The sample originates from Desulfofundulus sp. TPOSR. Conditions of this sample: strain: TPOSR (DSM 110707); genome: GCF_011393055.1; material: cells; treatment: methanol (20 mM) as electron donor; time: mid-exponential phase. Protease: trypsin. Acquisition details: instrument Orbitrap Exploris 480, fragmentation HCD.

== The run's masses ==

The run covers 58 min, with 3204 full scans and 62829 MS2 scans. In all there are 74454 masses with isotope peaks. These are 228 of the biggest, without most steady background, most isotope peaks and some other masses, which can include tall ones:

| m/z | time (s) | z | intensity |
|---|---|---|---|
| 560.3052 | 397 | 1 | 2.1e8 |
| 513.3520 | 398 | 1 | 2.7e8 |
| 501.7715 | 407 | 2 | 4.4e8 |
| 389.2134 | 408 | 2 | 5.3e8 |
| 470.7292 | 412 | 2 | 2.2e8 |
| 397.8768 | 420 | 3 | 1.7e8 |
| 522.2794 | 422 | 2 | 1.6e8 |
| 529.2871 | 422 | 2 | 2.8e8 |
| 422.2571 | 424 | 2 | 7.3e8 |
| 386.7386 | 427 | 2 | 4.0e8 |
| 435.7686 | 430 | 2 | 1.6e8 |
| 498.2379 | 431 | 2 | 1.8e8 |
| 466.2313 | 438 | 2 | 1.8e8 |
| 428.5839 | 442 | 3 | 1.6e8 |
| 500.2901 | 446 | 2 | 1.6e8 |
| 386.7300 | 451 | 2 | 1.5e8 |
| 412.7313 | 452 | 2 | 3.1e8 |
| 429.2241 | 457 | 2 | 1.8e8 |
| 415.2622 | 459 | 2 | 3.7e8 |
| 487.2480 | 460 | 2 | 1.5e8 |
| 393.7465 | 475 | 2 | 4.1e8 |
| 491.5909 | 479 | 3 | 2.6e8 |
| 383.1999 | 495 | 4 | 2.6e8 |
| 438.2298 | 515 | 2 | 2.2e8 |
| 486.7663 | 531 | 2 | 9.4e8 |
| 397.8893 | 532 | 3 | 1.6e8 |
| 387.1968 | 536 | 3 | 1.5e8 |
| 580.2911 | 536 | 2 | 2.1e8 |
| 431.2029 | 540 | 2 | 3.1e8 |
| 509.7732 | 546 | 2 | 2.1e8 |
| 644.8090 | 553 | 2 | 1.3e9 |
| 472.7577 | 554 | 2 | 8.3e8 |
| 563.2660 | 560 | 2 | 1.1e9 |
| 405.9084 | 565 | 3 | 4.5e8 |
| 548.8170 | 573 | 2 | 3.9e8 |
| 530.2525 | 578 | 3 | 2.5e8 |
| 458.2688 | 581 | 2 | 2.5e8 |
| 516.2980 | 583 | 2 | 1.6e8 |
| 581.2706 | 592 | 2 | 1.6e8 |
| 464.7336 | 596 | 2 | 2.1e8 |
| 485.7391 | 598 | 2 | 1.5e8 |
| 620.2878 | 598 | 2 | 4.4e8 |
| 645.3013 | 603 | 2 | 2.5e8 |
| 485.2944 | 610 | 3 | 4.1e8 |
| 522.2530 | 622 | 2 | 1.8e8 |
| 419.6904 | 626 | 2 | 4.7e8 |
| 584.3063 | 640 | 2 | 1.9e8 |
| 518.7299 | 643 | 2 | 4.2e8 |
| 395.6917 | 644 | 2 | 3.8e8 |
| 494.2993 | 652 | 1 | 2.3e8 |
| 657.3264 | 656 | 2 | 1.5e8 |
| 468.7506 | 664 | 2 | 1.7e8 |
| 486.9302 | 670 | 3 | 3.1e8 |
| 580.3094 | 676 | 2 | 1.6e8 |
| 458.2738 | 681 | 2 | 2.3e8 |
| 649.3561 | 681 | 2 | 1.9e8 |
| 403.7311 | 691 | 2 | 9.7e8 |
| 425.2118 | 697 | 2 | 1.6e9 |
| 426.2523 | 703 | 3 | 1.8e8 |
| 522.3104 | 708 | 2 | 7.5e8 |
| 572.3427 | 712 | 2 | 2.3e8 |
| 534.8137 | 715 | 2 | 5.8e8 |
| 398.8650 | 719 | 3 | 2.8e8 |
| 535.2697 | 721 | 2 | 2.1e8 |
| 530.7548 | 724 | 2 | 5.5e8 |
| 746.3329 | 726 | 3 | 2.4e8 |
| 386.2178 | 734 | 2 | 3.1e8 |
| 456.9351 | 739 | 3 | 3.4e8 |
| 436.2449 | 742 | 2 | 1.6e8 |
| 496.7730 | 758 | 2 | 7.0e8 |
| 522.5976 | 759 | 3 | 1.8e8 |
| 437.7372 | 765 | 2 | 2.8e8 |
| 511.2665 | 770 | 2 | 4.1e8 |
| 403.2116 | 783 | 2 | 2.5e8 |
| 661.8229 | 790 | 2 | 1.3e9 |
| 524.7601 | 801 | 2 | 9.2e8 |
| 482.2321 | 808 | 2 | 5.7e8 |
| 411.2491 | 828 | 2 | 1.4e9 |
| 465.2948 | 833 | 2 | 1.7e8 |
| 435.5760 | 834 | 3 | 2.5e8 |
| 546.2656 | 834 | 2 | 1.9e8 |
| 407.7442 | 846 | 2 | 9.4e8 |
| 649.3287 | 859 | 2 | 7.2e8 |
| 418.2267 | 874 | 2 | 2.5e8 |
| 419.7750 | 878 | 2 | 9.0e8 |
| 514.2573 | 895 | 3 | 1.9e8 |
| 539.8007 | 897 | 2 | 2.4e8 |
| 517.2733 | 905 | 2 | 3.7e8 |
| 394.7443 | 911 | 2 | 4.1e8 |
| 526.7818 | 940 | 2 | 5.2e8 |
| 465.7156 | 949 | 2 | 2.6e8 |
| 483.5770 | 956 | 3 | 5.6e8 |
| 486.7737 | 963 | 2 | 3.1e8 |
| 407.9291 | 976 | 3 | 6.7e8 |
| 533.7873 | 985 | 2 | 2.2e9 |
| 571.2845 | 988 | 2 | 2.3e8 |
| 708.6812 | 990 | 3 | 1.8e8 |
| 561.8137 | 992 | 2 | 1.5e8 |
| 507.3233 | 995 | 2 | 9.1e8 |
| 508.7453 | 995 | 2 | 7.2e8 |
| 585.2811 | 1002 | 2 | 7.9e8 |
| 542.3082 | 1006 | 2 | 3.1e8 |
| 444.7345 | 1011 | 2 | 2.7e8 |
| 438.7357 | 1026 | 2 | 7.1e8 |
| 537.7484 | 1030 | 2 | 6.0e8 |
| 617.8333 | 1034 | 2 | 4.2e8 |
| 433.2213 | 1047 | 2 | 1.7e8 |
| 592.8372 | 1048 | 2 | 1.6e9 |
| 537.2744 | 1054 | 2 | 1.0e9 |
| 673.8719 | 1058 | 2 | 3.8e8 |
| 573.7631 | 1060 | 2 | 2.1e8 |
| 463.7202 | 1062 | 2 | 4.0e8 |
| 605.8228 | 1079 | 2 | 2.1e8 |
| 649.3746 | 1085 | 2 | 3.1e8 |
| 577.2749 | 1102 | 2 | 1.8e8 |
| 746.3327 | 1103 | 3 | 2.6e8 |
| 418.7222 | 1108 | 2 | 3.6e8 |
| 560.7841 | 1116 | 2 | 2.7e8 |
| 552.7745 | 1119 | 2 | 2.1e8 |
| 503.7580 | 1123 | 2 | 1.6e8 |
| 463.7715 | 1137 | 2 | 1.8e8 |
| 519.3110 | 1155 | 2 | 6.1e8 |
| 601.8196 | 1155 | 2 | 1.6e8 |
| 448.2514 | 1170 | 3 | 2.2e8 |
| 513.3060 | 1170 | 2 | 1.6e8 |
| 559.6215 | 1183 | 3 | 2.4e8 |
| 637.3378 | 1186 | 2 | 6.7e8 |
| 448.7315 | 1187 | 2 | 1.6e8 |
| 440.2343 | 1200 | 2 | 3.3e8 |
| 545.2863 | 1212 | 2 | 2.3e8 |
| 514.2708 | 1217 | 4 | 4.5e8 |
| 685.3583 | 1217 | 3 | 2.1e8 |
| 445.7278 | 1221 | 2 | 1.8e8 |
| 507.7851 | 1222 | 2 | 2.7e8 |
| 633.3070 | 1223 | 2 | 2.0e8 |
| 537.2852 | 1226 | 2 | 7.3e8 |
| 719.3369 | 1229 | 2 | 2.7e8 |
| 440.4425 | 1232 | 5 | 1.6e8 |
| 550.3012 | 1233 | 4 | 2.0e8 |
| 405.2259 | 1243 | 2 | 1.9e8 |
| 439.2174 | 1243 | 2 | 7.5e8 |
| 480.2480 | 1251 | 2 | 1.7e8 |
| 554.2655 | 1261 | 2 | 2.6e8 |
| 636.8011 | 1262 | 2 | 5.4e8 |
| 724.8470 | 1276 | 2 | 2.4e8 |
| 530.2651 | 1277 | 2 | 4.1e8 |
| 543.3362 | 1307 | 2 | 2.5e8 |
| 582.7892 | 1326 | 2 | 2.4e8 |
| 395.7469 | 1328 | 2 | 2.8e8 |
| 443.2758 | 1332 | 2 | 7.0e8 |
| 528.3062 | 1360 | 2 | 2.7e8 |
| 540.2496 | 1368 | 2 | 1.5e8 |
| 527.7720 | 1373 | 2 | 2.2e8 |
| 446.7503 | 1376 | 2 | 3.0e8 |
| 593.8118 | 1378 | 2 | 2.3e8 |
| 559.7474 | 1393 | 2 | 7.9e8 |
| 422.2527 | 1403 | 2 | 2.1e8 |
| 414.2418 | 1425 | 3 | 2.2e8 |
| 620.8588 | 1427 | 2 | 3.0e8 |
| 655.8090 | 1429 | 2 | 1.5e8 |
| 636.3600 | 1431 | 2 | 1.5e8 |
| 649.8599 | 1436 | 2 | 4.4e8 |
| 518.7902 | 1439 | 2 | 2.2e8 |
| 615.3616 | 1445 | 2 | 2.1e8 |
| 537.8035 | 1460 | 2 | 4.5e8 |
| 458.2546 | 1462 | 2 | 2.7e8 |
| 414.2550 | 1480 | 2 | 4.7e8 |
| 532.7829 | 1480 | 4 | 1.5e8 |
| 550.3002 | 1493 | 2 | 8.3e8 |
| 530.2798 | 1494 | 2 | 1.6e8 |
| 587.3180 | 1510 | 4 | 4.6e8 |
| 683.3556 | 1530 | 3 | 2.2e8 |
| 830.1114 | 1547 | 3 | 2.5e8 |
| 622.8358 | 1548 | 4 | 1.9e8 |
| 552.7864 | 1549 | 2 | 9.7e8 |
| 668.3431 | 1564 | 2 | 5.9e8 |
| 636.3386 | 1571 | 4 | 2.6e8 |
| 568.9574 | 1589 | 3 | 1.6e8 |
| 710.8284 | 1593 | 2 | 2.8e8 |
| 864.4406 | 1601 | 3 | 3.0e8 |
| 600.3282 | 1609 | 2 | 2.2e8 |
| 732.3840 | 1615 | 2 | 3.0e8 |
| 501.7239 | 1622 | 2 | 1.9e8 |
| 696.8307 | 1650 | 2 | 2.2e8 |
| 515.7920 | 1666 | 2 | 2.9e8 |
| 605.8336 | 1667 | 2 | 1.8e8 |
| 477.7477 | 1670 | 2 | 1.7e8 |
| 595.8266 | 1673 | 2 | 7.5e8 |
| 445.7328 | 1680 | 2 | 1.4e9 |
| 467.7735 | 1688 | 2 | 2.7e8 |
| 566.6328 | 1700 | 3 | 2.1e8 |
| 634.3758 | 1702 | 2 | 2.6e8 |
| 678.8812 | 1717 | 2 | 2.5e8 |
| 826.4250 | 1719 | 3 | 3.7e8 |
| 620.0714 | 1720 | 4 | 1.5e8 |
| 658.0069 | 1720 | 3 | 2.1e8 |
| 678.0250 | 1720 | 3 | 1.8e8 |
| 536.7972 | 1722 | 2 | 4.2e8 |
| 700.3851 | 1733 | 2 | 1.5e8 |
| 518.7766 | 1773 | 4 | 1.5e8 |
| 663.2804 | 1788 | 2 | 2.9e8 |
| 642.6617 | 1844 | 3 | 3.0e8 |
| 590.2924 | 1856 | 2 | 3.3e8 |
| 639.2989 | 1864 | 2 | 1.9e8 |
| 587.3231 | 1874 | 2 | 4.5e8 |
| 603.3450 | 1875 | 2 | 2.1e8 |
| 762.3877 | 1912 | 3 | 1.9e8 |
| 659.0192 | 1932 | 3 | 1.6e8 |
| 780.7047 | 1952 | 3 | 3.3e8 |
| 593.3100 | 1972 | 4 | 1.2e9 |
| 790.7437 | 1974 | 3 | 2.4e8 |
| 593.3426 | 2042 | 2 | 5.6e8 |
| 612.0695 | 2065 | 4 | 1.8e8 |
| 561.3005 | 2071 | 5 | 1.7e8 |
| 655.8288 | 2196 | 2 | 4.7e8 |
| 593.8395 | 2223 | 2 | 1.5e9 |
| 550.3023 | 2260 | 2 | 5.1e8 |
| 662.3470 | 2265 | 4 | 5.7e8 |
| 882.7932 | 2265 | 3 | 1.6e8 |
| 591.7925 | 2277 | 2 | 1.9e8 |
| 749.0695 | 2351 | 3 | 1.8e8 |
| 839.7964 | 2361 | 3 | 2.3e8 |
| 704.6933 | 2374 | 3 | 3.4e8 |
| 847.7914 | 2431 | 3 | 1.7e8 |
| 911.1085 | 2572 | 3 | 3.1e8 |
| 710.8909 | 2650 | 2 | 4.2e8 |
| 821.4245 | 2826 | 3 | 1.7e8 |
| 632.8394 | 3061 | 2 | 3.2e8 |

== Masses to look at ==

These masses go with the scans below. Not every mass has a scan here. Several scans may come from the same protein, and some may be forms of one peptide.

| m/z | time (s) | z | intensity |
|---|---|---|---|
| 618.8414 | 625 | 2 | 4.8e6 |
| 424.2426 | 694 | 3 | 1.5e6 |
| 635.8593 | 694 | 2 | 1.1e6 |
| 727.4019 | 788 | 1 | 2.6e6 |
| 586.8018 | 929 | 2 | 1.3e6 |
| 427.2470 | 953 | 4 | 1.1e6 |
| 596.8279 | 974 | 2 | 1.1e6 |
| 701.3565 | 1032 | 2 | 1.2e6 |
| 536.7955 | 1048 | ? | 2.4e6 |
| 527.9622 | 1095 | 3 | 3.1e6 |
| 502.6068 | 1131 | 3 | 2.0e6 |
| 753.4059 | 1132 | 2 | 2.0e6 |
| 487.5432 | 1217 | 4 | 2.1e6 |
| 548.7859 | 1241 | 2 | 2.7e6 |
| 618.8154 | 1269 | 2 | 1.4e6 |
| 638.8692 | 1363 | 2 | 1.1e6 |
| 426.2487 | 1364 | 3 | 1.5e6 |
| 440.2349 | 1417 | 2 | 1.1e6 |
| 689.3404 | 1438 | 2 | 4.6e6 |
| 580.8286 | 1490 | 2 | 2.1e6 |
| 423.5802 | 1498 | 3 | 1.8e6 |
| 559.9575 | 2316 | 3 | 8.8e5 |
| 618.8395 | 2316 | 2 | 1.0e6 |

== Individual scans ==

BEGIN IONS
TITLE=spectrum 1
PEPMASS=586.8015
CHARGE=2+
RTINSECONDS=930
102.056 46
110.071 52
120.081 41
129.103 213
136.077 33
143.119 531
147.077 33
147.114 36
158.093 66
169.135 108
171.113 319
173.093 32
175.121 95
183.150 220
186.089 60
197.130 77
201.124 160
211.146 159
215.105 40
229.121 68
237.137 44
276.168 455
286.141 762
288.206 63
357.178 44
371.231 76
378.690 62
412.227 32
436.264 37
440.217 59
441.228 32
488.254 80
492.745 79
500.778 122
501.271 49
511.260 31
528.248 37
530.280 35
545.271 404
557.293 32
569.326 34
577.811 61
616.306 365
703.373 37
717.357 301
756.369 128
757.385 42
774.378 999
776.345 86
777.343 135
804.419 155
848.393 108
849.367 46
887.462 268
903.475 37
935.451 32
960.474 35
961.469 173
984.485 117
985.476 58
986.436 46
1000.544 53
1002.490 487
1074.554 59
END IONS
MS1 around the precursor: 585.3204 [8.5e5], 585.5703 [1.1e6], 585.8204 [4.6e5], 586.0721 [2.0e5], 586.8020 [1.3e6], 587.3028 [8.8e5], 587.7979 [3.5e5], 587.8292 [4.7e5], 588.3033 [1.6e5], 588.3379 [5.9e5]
Fragment annotation:
175.121: y1 +R
276.168: y2 +T
488.254: y4 +PD
545.271: y5 +G
616.306: y6 +A
717.357: y7 +T
774.378: y8 +G
887.462: y9 +L
1002.490: y10 +D
171.113: b2 +AV
286.141: b3 +D
557.293: b6 +LGT
158.093: y1-NH3
528.248: y5-NH3
756.369: y8-H2O
378.690: y8-H2O++
984.485: y10-H2O
492.745: y10-H2O++
143.119: a2
173.093: int. TA
201.124: int. DL-CO
215.105: int. VD
229.121: int. DL
Suggested sequence: AVDLGTAGPDTR (confidence 0.99)
Protein: Bacillopeptidase F (SAMN02745219_03208, A0A1M6LPT4, Desulfofundulus thermosubterraneus)

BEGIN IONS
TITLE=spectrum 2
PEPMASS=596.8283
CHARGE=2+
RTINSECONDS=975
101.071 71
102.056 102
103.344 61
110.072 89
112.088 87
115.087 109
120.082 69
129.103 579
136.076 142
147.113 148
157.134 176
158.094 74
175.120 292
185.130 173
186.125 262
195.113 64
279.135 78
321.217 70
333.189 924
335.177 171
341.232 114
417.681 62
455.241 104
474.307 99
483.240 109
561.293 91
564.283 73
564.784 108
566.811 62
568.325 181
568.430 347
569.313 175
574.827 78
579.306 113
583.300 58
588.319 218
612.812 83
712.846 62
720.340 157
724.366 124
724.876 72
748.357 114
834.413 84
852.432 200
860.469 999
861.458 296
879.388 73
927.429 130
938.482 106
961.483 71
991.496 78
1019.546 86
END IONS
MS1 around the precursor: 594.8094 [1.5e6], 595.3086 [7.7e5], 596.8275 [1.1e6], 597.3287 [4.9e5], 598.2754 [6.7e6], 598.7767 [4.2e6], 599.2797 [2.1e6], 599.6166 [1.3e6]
Fragment annotation:
175.120: y1 +R
333.189: y3 +TG
724.366: y6 +YLD
852.432: y7 +Q
185.130: b2 +AL
341.232: b3 +R
860.469: b7
158.094: y1-NH3
834.413: y7-H2O
991.496: y8-NH3
157.134: a2
588.319: precursor-NH3++
101.071: Imm-Q
112.088: Imm-R-NH3
136.076: Imm-Y
Suggested sequence: ALRQYLDTGR (confidence 0.90)
Protein: Bacillopeptidase F (SAMN02745219_03208, A0A1M6LPT4, Desulfofundulus thermosubterraneus)

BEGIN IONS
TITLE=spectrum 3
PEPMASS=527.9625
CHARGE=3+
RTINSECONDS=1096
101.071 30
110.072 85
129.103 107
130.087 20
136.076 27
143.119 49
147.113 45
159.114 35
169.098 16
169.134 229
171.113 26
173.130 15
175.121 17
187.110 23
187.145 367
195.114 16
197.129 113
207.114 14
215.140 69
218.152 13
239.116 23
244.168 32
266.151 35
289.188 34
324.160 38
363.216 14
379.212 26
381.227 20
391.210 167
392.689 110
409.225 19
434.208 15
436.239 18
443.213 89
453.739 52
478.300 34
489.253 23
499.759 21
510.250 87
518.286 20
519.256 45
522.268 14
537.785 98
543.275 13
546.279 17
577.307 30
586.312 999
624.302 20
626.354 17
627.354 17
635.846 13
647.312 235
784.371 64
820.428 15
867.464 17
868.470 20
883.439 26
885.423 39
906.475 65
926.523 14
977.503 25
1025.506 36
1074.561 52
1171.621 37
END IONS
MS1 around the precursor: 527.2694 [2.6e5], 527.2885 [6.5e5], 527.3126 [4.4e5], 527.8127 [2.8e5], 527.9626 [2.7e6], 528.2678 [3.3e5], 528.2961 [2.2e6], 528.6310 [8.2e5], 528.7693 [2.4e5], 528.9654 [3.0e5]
Fragment annotation:
147.113: y1 +K
218.152: y2 +A
289.188: y3 +A
624.302: y6 +GYD
906.475: y9 +PGK
453.739: y9++
977.503: y10 +A
489.253: y10++
1074.561: y11 +P
537.785: y11++
1171.621: y12 +P
586.312: y12++
635.846: y13++ +V
215.140: b2 +TL
129.103: y1-H2O
130.087: y1-NH3
577.307: y12-H2O++
197.129: b2-H2O
187.145: a2
169.098: int. PA
195.114: int. PP
266.151: int. PPA
136.076: Imm-Y
Suggested sequence: TLPVPPAPGKGYDAAK (confidence 0.99)
Protein: Bacillopeptidase F (SAMN02745219_03208, A0A1M6LPT4, Desulfofundulus thermosubterraneus)

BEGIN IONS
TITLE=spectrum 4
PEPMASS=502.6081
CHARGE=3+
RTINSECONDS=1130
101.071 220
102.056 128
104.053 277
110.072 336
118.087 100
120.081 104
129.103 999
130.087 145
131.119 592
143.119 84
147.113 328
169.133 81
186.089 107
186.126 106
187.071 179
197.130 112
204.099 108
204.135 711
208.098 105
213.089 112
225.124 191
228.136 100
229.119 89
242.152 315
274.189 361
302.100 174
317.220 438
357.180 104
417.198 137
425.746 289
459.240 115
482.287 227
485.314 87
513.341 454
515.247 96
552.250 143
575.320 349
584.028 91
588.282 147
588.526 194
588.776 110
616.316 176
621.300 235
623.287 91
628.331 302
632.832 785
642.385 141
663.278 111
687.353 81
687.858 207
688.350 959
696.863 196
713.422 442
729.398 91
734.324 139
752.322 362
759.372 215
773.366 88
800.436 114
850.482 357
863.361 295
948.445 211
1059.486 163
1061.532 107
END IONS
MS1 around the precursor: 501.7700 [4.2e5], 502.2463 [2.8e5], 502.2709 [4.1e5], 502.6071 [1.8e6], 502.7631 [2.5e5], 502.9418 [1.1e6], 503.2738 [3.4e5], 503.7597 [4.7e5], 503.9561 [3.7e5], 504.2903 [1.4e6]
Fragment annotation:
147.113: y1 +K
204.135: y2 +G
317.220: y3 +L
513.341: y5 +PV
642.385: y6 +E
713.422: y7 +A
850.482: y8 +H
425.746: y8++
482.287: y9++ +L
575.320: y11++ +GE
632.832: y12++ +D
696.863: y13++ +Q
242.152: b2 +LQ
357.180: b3 +D
129.103: y1-H2O
130.087: y1-NH3
186.126: y2-H2O
687.858: y13-H2O++
688.350: y13-NH3++
225.124: b2-NH3
169.133: int. PV-CO
187.071: int. GE
197.130: int. PV
302.100: int. DGE
101.071: Imm-Q
102.056: Imm-E
110.072: Imm-H
Suggested sequence: LQDGELHAEPVLGK (confidence 0.99)
Protein: Molybdopterin molybdenumtransferase (SAMN02745219_01156, A0A1M6E9V3, Desulfofundulus thermosubterraneus)

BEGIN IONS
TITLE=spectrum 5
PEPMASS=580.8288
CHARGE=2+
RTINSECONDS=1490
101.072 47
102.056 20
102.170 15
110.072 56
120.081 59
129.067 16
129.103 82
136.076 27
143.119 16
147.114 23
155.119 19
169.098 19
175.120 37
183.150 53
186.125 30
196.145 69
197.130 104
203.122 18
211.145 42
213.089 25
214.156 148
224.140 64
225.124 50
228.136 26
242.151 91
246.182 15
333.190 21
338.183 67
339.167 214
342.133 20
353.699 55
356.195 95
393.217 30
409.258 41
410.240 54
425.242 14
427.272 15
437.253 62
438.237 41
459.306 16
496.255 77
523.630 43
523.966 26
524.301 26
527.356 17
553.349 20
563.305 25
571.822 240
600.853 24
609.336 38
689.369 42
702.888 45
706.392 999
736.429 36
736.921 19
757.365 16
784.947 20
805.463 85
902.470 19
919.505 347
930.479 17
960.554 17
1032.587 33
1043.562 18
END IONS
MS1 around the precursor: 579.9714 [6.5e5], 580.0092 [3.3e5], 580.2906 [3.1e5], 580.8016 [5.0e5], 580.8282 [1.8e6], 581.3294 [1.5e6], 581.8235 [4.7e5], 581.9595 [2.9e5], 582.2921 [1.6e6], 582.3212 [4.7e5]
Fragment annotation:
175.120: y1 +R
333.190: y3 +GT
496.255: y4 +Y
609.336: y5 +I
706.392: y6 +P
353.699: y6++
805.463: y7 +V
919.505: y8 +N
1032.587: y9 +L
242.151: b2 +QL
356.195: b3 +N
689.369: y6-NH3
902.470: y8-NH3
224.140: b2-H2O
225.124: b2-NH3
338.183: b3-H2O
339.167: b3-NH3
437.253: b4-H2O
438.237: b4-NH3
101.072: a1
214.156: a2
571.822: precursor-H2O++
183.150: int. PI-CO
197.130: int. VP
211.145: int. PI
228.136: int. LN
136.076: Imm-Y
Suggested sequence: QLNVPIYGTR (confidence 0.99)
Protein: Ribonuclease J (rnj, A0A1M6B740, Desulfofundulus thermosubterraneus)

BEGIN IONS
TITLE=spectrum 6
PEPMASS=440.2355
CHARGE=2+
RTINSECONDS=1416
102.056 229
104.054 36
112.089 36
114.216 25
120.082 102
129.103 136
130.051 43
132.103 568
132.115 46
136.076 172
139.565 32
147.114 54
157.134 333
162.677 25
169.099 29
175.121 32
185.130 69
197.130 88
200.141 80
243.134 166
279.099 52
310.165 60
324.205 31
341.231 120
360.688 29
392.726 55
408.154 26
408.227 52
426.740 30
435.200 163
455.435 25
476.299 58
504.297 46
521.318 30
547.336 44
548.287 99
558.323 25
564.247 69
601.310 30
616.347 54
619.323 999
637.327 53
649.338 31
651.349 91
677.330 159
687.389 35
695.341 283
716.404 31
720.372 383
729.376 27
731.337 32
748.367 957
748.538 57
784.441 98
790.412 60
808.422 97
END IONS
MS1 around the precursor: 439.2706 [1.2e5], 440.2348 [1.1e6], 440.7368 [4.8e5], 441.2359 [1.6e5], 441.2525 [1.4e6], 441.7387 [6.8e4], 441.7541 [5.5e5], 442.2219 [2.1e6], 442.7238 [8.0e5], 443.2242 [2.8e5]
Fragment annotation:
132.103: y1 +L
695.341: y5
808.422: y6 +L
185.130: b2 +AL
341.231: b3 +R
504.297: b4 +Y
619.323: b5 +D
310.165: b5++
748.367: b6 +E
243.134: y2-H2O
677.330: y5-H2O
790.412: y6-H2O
324.205: b3-NH3
601.310: b5-H2O
731.337: b6-NH3
157.134: a2
476.299: a4
720.372: a6
279.099: int. YD
435.200: int. RYD
548.287: int. LRYD
564.247: int. RYDE
102.056: Imm-E
112.089: Imm-R-NH3
136.076: Imm-Y
Suggested sequence: ALRYDEL (confidence 0.99)
Protein: Uncharacterized protein (SAMN02745219_01085, A0A1M6E0V1, Desulfofundulus thermosubterraneus)

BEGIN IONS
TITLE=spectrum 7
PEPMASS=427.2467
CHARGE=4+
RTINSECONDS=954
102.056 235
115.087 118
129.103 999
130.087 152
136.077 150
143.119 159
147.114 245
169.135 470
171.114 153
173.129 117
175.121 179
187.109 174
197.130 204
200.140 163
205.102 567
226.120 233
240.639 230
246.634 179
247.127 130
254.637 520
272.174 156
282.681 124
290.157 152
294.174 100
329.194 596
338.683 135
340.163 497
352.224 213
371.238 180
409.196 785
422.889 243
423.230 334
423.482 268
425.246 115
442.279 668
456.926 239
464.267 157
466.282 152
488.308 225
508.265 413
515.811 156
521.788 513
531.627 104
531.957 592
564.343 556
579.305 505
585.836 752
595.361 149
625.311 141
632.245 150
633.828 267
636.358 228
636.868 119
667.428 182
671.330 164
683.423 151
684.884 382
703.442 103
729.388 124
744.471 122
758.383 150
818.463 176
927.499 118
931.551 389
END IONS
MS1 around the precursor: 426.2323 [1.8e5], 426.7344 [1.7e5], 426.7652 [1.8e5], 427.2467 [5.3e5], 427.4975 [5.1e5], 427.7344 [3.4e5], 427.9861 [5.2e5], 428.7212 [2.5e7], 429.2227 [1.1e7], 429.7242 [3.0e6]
Fragment annotation:
147.114: y1 +K
488.308: y4 +LVE
703.442: y6 +SK
352.224: y6++
818.463: y7 +D
931.551: y8 +L
466.282: y8++
515.811: y9++ +V
564.343: y10++ +P
294.174: b2 +RH
409.196: b3 +D
205.102: b3++
508.265: b4 +V
254.637: b4++
579.305: b5 +A
290.157: b5++
338.683: b6++ +P
226.120: b6+++
129.103: y1-H2O
130.087: y1-NH3
758.383: b7-NH3
102.056: Imm-E
Suggested sequence: RHDVAPVLDSKLVEK (confidence 0.99)
Protein: Bacillopeptidase F (SAMN02745219_03208, A0A1M6LPT4, Desulfofundulus thermosubterraneus)

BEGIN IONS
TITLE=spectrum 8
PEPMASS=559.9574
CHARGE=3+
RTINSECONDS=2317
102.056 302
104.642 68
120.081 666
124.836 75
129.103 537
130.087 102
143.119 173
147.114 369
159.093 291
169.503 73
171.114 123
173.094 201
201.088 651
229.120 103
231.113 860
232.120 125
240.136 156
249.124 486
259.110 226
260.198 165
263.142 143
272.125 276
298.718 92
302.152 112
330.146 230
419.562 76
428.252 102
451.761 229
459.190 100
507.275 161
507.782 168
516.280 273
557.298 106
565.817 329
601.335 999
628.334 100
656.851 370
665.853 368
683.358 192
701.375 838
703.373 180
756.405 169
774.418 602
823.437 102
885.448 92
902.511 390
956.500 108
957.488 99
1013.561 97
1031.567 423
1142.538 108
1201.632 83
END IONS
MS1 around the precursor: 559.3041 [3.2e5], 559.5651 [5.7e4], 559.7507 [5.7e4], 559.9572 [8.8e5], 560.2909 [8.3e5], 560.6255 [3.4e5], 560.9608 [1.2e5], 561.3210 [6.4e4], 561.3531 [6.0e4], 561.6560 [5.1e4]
Fragment annotation:
147.114: y1 +K
260.198: y2 +L
703.373: y5 +EQW
774.418: y6 +A
902.511: y7 +K
451.761: y7++
1031.567: y8 +E
516.280: y8++
565.817: y9++ +V
601.335: y10++ +A
665.853: y11++ +E
701.375: y12++ +A
129.103: y1-H2O
130.087: y1-NH3
756.405: y6-H2O
507.275: y8-H2O++
656.851: y11-H2O++
259.110: b2-H2O
330.146: b3-H2O
459.190: b4-H2O
102.056: a1
249.124: a2
143.119: int. AV-CO
171.114: int. AV
173.094: int. AE-CO
201.088: int. AE
229.120: int. VE
272.125: int. AEA
428.252: int. AVEK
120.081: Imm-F
159.093: Imm-W
Suggested sequence: EFAEAVEKAEQWLK (confidence 0.99)
Protein: Aldehyde ferredoxin oxidoreductase (GFC01_10200, A0A6N7IT39, Desulfofundulus thermobenzoicus)

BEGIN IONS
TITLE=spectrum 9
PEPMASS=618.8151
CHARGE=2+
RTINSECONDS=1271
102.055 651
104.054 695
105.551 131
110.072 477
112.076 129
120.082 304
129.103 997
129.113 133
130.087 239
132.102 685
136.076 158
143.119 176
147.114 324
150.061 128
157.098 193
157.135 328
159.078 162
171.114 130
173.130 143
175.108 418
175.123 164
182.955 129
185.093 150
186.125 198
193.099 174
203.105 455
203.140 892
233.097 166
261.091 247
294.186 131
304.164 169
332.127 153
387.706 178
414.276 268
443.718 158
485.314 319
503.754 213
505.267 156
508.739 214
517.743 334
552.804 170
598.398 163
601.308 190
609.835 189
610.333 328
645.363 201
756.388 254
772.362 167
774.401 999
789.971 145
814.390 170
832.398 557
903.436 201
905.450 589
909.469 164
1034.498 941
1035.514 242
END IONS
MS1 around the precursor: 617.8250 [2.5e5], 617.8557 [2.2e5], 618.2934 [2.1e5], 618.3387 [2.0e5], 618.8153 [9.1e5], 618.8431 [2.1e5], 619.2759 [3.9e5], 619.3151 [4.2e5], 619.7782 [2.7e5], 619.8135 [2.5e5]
Fragment annotation:
132.102: y1 +L
203.140: y2 +A
203.105: b2 +TT
645.363: b7
774.401: b8 +E
387.706: b8++
905.450: b9 +M
1034.498: b10 +E
517.743: b10++
185.093: b2-H2O
756.388: b8-H2O
508.739: b10-H2O++
175.108: a2
129.103: int. GV-CO
157.098: int. GV
159.078: int. TG
186.125: int. GK
233.097: int. EM-CO
261.091: int. EM
332.127: int. MEA
102.055: Imm-E
104.054: Imm-M
Suggested sequence: TTGKTGVEMEAL (confidence 0.99)
Protein: Cyclic pyranopterin monophosphate synthase (moaC, A0A6N7INU3, Desulfofundulus thermobenzoicus)

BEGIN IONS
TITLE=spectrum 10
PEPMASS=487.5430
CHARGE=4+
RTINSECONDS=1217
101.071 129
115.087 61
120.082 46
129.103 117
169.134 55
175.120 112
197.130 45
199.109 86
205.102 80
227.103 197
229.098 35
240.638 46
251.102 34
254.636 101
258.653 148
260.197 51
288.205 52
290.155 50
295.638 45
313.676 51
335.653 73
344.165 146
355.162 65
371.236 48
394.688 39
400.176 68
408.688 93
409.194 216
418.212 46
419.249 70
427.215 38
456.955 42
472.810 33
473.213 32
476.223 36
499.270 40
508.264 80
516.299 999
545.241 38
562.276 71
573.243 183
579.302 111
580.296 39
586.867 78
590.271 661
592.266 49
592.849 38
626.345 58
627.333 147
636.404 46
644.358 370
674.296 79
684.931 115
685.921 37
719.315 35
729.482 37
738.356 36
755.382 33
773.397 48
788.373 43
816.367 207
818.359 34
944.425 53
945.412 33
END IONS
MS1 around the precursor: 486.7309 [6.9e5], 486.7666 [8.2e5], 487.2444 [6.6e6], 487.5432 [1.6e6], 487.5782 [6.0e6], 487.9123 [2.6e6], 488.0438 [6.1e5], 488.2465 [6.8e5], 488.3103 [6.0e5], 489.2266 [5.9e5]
Against scan 7, the neutral mass is about 241.19 Da heavier. Shared peaks include that scan's b3, b3++, b4, b4++, b5 and b5++. Moved by the same mass, divided by the ion's charge: that scan's y4 to 729.482 (y6 here), y6++ to 472.810 (y8++ here), y8++ to 586.867 (y10++ here), y9++ to 636.404 (y11++ here), y10++ to 684.931 (y12++ here).
Fragment annotation:
260.197: y2 +LK
729.482: y6
472.810: y8++ +SK
586.867: y10++ +LD
636.404: y11++ +V
684.931: y12++ +P
456.955: y12+++
409.194: b3 +RHD
205.102: b3++
508.264: b4 +V
254.636: b4++
579.302: b5 +A
290.155: b5++
129.103: y1-H2O
562.276: b5-NH3
Suggested sequence: RHDVAPVLDSKLVEKLK (confidence 0.99)
Protein: Bacillopeptidase F (SAMN02745219_03208, A0A1M6LPT4, Desulfofundulus thermosubterraneus)

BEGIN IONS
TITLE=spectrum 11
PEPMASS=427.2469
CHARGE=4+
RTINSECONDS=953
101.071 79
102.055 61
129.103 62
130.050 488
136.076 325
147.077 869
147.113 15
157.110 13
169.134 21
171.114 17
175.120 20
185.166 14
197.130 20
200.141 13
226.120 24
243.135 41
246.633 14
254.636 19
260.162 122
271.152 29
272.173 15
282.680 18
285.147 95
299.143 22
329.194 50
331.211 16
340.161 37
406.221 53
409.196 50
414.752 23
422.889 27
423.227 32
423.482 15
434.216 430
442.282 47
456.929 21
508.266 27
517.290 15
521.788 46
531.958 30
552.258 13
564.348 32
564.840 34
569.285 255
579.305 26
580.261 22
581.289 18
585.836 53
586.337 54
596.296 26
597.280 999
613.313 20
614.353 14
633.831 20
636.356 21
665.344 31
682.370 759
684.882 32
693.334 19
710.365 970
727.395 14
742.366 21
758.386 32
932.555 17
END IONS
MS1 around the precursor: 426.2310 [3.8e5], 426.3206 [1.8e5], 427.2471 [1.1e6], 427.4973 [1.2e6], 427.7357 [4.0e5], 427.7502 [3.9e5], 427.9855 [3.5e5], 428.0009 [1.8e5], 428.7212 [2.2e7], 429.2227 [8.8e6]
The same precursor as scan 7 and at about the same time. The peaks in common include scan 7's b3, b4, b4++, b5, b6+++, y1 and y10++.
Fragment annotation:
147.113: y1 +K
564.348: y10++
517.290: y14+++
409.196: b3 +RHD
508.266: b4 +V
254.636: b4++
579.305: b5 +A
226.120: b6+++ +P
129.103: y1-H2O
758.386: b7-NH3
102.055: Imm-E
Suggested sequence: RHDVAPVLDSKLVEK (confidence 0.90)
Protein: Bacillopeptidase F (SAMN02745219_03208, A0A1M6LPT4, Desulfofundulus thermosubterraneus)

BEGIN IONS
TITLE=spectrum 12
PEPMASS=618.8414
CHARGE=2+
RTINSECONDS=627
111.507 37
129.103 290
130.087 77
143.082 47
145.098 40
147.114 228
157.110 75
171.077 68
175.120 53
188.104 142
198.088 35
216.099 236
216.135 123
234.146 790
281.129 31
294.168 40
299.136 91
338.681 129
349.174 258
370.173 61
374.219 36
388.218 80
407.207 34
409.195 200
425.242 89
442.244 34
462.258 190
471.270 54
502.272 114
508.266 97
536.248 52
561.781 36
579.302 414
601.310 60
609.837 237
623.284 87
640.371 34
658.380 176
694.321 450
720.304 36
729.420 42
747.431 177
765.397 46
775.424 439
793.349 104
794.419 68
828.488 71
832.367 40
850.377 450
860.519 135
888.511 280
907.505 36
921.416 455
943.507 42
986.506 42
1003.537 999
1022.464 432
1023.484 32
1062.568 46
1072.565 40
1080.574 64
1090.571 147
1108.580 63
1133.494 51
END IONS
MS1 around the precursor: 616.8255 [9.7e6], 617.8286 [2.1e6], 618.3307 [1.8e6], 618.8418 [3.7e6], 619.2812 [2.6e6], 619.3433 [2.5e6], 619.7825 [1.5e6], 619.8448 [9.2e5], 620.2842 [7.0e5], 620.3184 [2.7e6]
Against scan 7, the neutral mass is about 469.29 Da lighter. Recurring here: that scan's b2, b3, b4, b5, b6++ and y1. Shifted by that mass: that scan's y6 to 234.146 (y2 here), y7 to 349.174 (y3 here), y8 to 462.258 (y4 here).
Fragment annotation:
147.114: y1 +K
234.146: y2 +S
349.174: y3 +D
462.258: y4 +L
658.380: y6 +PV
729.420: y7 +A
828.488: y8 +V
943.507: y9 +D
1080.574: y10 +H
294.168: b2 +RH
409.195: b3 +D
508.266: b4 +V
579.302: b5 +A
338.681: b6++ +P
775.424: b7 +V
388.218: b7++
888.511: b8 +L
1003.537: b9 +D
502.272: b9++
1090.571: b10 +S
129.103: y1-H2O
130.087: y1-NH3
216.135: y2-H2O
640.371: y6-H2O
1062.568: y10-H2O
986.506: b9-NH3
1072.565: b10-H2O
747.431: a7
860.519: a8
609.837: precursor-H2O++
425.242: int. PVLD
Suggested sequence: RHDVAPVLDSK (confidence 0.99)
Protein: Bacillopeptidase F (SAMN02745219_03208, A0A1M6LPT4, Desulfofundulus thermosubterraneus)

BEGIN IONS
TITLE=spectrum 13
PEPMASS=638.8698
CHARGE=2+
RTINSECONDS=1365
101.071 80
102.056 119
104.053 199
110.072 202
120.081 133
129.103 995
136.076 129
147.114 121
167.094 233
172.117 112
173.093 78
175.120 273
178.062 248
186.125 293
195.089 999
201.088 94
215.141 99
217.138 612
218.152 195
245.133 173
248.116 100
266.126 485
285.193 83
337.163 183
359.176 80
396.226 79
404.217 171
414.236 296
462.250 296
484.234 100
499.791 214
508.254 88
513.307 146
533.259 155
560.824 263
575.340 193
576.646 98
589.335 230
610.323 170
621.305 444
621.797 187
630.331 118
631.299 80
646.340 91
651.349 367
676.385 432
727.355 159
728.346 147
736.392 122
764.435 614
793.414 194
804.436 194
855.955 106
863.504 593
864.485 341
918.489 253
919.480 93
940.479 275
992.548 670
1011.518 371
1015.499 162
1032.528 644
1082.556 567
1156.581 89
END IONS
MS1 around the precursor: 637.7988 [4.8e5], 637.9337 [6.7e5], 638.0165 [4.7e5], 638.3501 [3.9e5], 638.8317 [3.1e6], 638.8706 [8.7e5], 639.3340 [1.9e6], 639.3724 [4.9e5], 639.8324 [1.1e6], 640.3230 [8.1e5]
Fragment annotation:
175.120: y1 +R
651.349: y5
764.435: y6 +I
863.504: y7 +V
992.548: y8 +E
560.824: y9++ +K
589.335: y10++ +G
285.193: b3 +VGK
414.236: b4 +E
513.307: b5 +V
918.489: b8 +IYE
396.226: b4-H2O
129.103: a2
102.056: Imm-E
136.076: Imm-Y
Suggested sequence: VGKEVIYELAR (confidence 0.99)
Protein: Bacillopeptidase F (SAMN02745219_03208, A0A1M6LPT4, Desulfofundulus thermosubterraneus)

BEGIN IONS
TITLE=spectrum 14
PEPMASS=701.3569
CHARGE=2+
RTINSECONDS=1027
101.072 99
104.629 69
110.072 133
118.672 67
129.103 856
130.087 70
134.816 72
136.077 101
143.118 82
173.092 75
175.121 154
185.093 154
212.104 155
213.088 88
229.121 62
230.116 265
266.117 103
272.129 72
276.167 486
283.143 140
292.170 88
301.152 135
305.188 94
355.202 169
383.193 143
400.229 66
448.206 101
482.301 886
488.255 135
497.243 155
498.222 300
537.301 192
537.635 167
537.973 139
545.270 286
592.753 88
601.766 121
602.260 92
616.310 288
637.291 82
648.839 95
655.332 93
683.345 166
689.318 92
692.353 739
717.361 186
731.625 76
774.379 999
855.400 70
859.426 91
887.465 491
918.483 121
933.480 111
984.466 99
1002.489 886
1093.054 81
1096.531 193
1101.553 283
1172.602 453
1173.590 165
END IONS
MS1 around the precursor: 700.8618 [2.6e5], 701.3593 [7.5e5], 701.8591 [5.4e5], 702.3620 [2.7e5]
Compared with scan 1, the neutral mass is about 229.11 Da heavier. Recurring here: scan 1's y2, y4, y5, y6, y7, y8, y9 and y10. Shifted by that mass: scan 1's b2 to 400.229 (b4 here).
Fragment annotation:
175.121: y1 +R
276.167: y2 +T
488.255: y4 +PD
545.270: y5 +G
616.310: y6 +A
717.361: y7 +T
774.379: y8 +G
887.465: y9 +L
1002.489: y10 +D
1101.553: y11 +V
1172.602: y12 +A
230.116: b2 +QT
301.152: b3 +A
400.229: b4 +V
984.466: y10-H2O
212.104: b2-H2O
213.088: b2-NH3
283.143: b3-H2O
383.193: b4-NH3
497.243: b5-H2O
498.222: b5-NH3
101.072: a1
692.353: precursor-H2O++
173.092: int. TA
229.121: int. DL
Suggested sequence: QTAVDLGTAGPDTR (confidence 0.99)
Protein: Bacillopeptidase F (SAMN02745219_03208, A0A1M6LPT4, Desulfofundulus thermosubterraneus)

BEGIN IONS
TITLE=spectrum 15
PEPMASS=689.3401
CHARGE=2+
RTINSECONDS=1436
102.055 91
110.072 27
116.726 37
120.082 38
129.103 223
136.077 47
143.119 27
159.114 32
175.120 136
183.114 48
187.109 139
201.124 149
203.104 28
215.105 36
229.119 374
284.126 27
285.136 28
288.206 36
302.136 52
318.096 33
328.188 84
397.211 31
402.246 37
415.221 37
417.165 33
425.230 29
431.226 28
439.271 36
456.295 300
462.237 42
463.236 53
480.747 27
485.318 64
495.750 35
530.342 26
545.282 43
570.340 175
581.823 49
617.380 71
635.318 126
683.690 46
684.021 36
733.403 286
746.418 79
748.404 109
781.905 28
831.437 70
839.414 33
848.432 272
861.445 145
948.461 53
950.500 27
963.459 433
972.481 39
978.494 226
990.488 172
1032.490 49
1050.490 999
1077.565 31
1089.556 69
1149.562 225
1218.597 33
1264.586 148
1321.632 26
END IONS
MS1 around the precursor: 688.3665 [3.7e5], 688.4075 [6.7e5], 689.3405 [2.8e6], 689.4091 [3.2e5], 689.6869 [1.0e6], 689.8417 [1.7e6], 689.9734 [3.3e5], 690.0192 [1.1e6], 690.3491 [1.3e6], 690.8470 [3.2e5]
Fragment annotation:
175.120: y1 +R
288.206: y2 +I
456.295: y4 +PA
570.340: y5 +N
733.403: y6 +Y
848.432: y7 +D
963.459: y8 +D
1050.490: y9 +S
1149.562: y10 +V
1264.586: y11 +D
229.119: b2 +LD
328.188: b3 +V
415.221: b4 +S
439.271: y4-NH3
1032.490: y9-H2O
397.211: b4-H2O
201.124: a2
159.114: int. VS-CO
187.109: int. VS
215.105: int. DV
284.126: int. DVS-H2O
302.136: int. DVS
318.096: int. SDD
417.165: int. DVSD
136.077: Imm-Y
Suggested sequence: LDVSDDYNPAIR (confidence 0.99)
Protein: Uncharacterized protein (SAMN02745219_01085, A0A1M6E0V1, Desulfofundulus thermosubterraneus)
Probable co-eluting peptide: SRIYEISEVEDESKNLR, 3+, precursor 689.69. Ions: y3 402.246, y4 530.342, y5 617.380, y6 746.418, y7 861.445, b8 978.494, y8 990.488, b9 1077.565, y9 1089.556, y10 1218.597, b11 1321.632

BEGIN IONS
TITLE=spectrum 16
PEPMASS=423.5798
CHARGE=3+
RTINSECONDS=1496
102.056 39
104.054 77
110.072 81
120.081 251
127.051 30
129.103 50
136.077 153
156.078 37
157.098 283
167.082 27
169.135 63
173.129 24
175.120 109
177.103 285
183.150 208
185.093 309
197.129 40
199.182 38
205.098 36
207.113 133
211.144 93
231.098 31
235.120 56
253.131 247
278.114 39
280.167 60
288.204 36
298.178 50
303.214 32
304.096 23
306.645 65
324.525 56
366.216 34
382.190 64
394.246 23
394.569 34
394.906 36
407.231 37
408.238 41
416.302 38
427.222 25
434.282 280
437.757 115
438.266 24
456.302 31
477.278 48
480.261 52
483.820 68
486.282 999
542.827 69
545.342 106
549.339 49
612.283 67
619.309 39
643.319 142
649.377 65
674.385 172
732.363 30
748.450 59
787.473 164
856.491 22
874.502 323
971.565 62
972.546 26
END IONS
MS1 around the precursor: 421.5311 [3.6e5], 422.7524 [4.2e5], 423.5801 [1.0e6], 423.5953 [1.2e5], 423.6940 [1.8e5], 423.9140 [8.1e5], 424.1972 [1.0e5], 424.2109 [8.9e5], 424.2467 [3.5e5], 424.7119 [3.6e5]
Fragment annotation:
175.120: y1 +R
303.214: y2 +K
416.302: y3 +L
545.342: y4 +E
674.385: y5 +E
787.473: y6 +L
394.246: y6++
874.502: y7 +S
437.757: y7++
971.565: y8 +P
486.282: y8++
324.525: y8+++
542.827: y9++ +L
394.569: y10+++ +P
185.093: b2 +SP
298.178: b3 +L
856.491: y7-H2O
477.278: y8-H2O++
167.082: b2-H2O
280.167: b3-H2O
157.098: a2
183.150: int. PL-CO
211.144: int. PL
427.222: int. PSLE
102.056: Imm-E
394.906: y10+++ isotope
Suggested sequence: SPLPSLEELKR (confidence 0.99)
Protein: Uncharacterized protein (SAMN02745219_01085, A0A1M6E0V1, Desulfofundulus thermosubterraneus)

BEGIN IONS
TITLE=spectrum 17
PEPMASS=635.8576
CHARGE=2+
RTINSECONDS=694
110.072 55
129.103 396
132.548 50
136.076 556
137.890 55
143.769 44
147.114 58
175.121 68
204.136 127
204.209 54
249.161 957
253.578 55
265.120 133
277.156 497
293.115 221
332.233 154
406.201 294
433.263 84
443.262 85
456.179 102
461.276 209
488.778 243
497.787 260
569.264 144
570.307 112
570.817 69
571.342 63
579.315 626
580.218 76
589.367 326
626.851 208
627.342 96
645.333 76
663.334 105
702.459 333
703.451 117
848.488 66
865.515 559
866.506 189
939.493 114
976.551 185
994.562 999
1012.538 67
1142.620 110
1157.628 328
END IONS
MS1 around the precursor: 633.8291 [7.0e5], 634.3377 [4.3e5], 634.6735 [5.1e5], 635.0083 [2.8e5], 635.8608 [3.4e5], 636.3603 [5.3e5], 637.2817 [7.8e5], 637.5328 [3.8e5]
Fragment annotation:
147.114: y1 +K
204.136: y2 +G
332.233: y3 +K
461.276: y4 +E
589.367: y5 +K
702.459: y6 +I
865.515: y7 +Y
433.263: y7++
994.562: y8 +E
497.787: y8++
1157.628: y9 +Y
579.315: y9++
277.156: b2 +IY
406.201: b3 +E
569.264: b4 +Y
939.493: b7 +IKE
129.103: y1-H2O
443.262: y4-H2O
848.488: y7-NH3
976.551: y8-H2O
488.778: y8-H2O++
570.307: y9-H2O++
249.161: a2
626.851: precursor-H2O++
627.342: precursor-NH3++
265.120: int. YE-CO
293.115: int. YE
456.179: int. YEY
136.076: Imm-Y
Suggested sequence: IYEYIKEKGK (confidence 0.99)
Protein: Winged helix-turn-helix DNA-binding (SAMN02745219_00473, A0A1M6BPY5, Desulfofundulus thermosubterraneus)

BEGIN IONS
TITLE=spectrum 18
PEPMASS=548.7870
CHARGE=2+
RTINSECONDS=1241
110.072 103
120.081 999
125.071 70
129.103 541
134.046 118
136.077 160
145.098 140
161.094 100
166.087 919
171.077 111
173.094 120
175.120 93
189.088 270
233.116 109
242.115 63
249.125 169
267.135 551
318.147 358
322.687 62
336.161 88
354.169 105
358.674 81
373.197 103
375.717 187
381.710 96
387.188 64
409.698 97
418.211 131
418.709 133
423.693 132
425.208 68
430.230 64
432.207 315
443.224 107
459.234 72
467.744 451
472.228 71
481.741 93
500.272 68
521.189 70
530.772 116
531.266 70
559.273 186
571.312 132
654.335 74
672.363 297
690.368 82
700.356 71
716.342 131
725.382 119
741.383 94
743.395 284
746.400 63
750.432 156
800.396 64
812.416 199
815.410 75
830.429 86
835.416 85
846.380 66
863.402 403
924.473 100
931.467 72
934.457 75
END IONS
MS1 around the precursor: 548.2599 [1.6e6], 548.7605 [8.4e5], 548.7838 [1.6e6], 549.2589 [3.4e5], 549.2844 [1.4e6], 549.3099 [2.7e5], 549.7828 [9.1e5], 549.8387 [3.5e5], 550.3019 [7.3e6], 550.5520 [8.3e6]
Fragment annotation:
166.087: y1 +F
267.135: y2 +T
354.169: y3 +S
425.208: y4 +A
924.473: y8
173.094: b2 +AT
430.230: b4 +KE
559.273: b5 +E
672.363: b6 +L
743.395: b7 +A
830.429: b8 +S
931.467: b9 +T
249.125: y2-H2O
336.161: y3-H2O
654.335: b6-H2O
725.382: b7-H2O
812.416: b8-H2O
145.098: a2
161.094: int. ST-CO
171.077: int. ST-H2O
189.088: int. ST
387.188: int. KEE
500.272: int. KEEL
120.081: Imm-F
Suggested sequence: ATKEELASTF (confidence 0.90)
Protein: Winged helix-turn-helix DNA-binding (SAMN02745219_00473, A0A1M6BPY5, Desulfofundulus thermosubterraneus)

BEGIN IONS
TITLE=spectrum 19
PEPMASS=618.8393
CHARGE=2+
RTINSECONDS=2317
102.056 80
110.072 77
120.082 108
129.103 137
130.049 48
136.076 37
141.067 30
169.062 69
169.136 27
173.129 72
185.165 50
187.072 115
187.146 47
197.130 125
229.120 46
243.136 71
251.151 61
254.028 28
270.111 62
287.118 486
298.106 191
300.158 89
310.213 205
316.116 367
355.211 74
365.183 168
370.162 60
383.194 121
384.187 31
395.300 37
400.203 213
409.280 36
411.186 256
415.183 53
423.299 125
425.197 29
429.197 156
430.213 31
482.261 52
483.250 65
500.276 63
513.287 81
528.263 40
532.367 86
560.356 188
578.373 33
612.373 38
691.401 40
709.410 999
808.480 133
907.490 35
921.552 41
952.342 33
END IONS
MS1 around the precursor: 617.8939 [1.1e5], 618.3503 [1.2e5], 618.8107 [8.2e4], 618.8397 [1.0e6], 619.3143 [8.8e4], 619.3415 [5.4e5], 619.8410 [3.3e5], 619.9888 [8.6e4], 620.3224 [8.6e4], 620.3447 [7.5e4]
Fragment annotation:
287.118: y2 +HM
400.203: y3 +I
513.287: y4 +I
709.410: y6 +PV
355.211: y6++
808.480: y7 +V
921.552: y8 +L
187.072: b2 +EG
316.116: b3 +E
429.197: b4 +L
528.263: b5 +V
169.062: b2-H2O
298.106: b3-H2O
411.186: b4-H2O
102.056: a1
500.276: a5
169.136: int. VP-CO
197.130: int. VP
243.136: int. EL
251.151: int. IH
300.158: int. GEL
310.213: int. LVP
409.280: int. LVPV
423.299: int. PVII
560.356: int. PVIIH
110.072: Imm-H
Suggested sequence: EGELVPVIIHM (confidence 0.99)
Protein: Bacillopeptidase F (SAMN02745219_03208, A0A1M6LPT4, Desulfofundulus thermosubterraneus)

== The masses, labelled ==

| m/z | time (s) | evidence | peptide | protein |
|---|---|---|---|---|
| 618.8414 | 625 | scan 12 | RHDVAPVLDSK | Bacillopeptidase F (A0A1M6LPT4) |
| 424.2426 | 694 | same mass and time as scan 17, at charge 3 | IYEYIKEKGK | Winged helix-turn-helix DNA-binding (A0A1M6BPY5) |
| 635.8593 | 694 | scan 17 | IYEYIKEKGK | Winged helix-turn-helix DNA-binding (A0A1M6BPY5) |
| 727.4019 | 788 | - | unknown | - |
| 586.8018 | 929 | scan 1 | AVDLGTAGPDTR | Bacillopeptidase F (A0A1M6LPT4) |
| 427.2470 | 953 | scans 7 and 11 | RHDVAPVLDSKLVEK | Bacillopeptidase F (A0A1M6LPT4) |
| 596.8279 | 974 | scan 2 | ALRQYLDTGR | Bacillopeptidase F (A0A1M6LPT4) |
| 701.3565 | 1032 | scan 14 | QTAVDLGTAGPDTR | Bacillopeptidase F (A0A1M6LPT4) |
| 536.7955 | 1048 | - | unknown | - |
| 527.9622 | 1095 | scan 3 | TLPVPPAPGKGYDAAK | Bacillopeptidase F (A0A1M6LPT4) |
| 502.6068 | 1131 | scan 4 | LQDGELHAEPVLGK | Molybdopterin molybdenumtransferase (A0A1M6E9V3) |
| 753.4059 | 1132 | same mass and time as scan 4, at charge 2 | LQDGELHAEPVLGK | Molybdopterin molybdenumtransferase (A0A1M6E9V3) |
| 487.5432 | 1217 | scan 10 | RHDVAPVLDSKLVEKLK | Bacillopeptidase F (A0A1M6LPT4) |
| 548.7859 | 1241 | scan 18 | ATKEELASTF | Winged helix-turn-helix DNA-binding (A0A1M6BPY5) |
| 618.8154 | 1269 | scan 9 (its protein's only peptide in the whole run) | TTGKTGVEMEAL | moaC (rests on one peptide) |
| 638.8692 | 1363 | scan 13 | VGKEVIYELAR | Bacillopeptidase F (A0A1M6LPT4) |
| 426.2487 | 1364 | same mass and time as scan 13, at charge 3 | VGKEVIYELAR | Bacillopeptidase F (A0A1M6LPT4) |
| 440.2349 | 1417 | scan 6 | ALRYDEL | Uncharacterized protein (A0A1M6E0V1) |
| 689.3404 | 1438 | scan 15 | LDVSDDYNPAIR | Uncharacterized protein (A0A1M6E0V1) |
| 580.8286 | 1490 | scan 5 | QLNVPIYGTR | rnj |
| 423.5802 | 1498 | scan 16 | SPLPSLEELKR | Uncharacterized protein (A0A1M6E0V1) |
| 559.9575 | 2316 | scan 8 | EFAEAVEKAEQWLK | Aldehyde ferredoxin oxidoreductase (A0A6N7IT39) |
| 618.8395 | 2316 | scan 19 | EGELVPVIIHM | Bacillopeptidase F (A0A1M6LPT4) |

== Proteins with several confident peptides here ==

- Scans 1, 2, 3, 7, 10, 11, 12, 13, 14 and 19: 9 peptides of Bacillopeptidase F (SAMN02745219_03208, A0A1M6LPT4, Desulfofundulus thermosubterraneus). These scans cover residues 32-47, 55-71, 75-85, 159-169, 510-523 and 789-798 of its 1304 residues.
- Scans 6, 15 and 16: 3 peptides of Uncharacterized protein (SAMN02745219_01085, A0A1M6E0V1, Desulfofundulus thermosubterraneus). These scans cover residues 10-21, 58-68 and 389-395 of its 538 residues.
- Scans 17 and 18: 2 peptides of Winged helix-turn-helix DNA-binding (SAMN02745219_00473, A0A1M6BPY5, Desulfofundulus thermosubterraneus). These scans cover residues 68-87 of its 121 residues.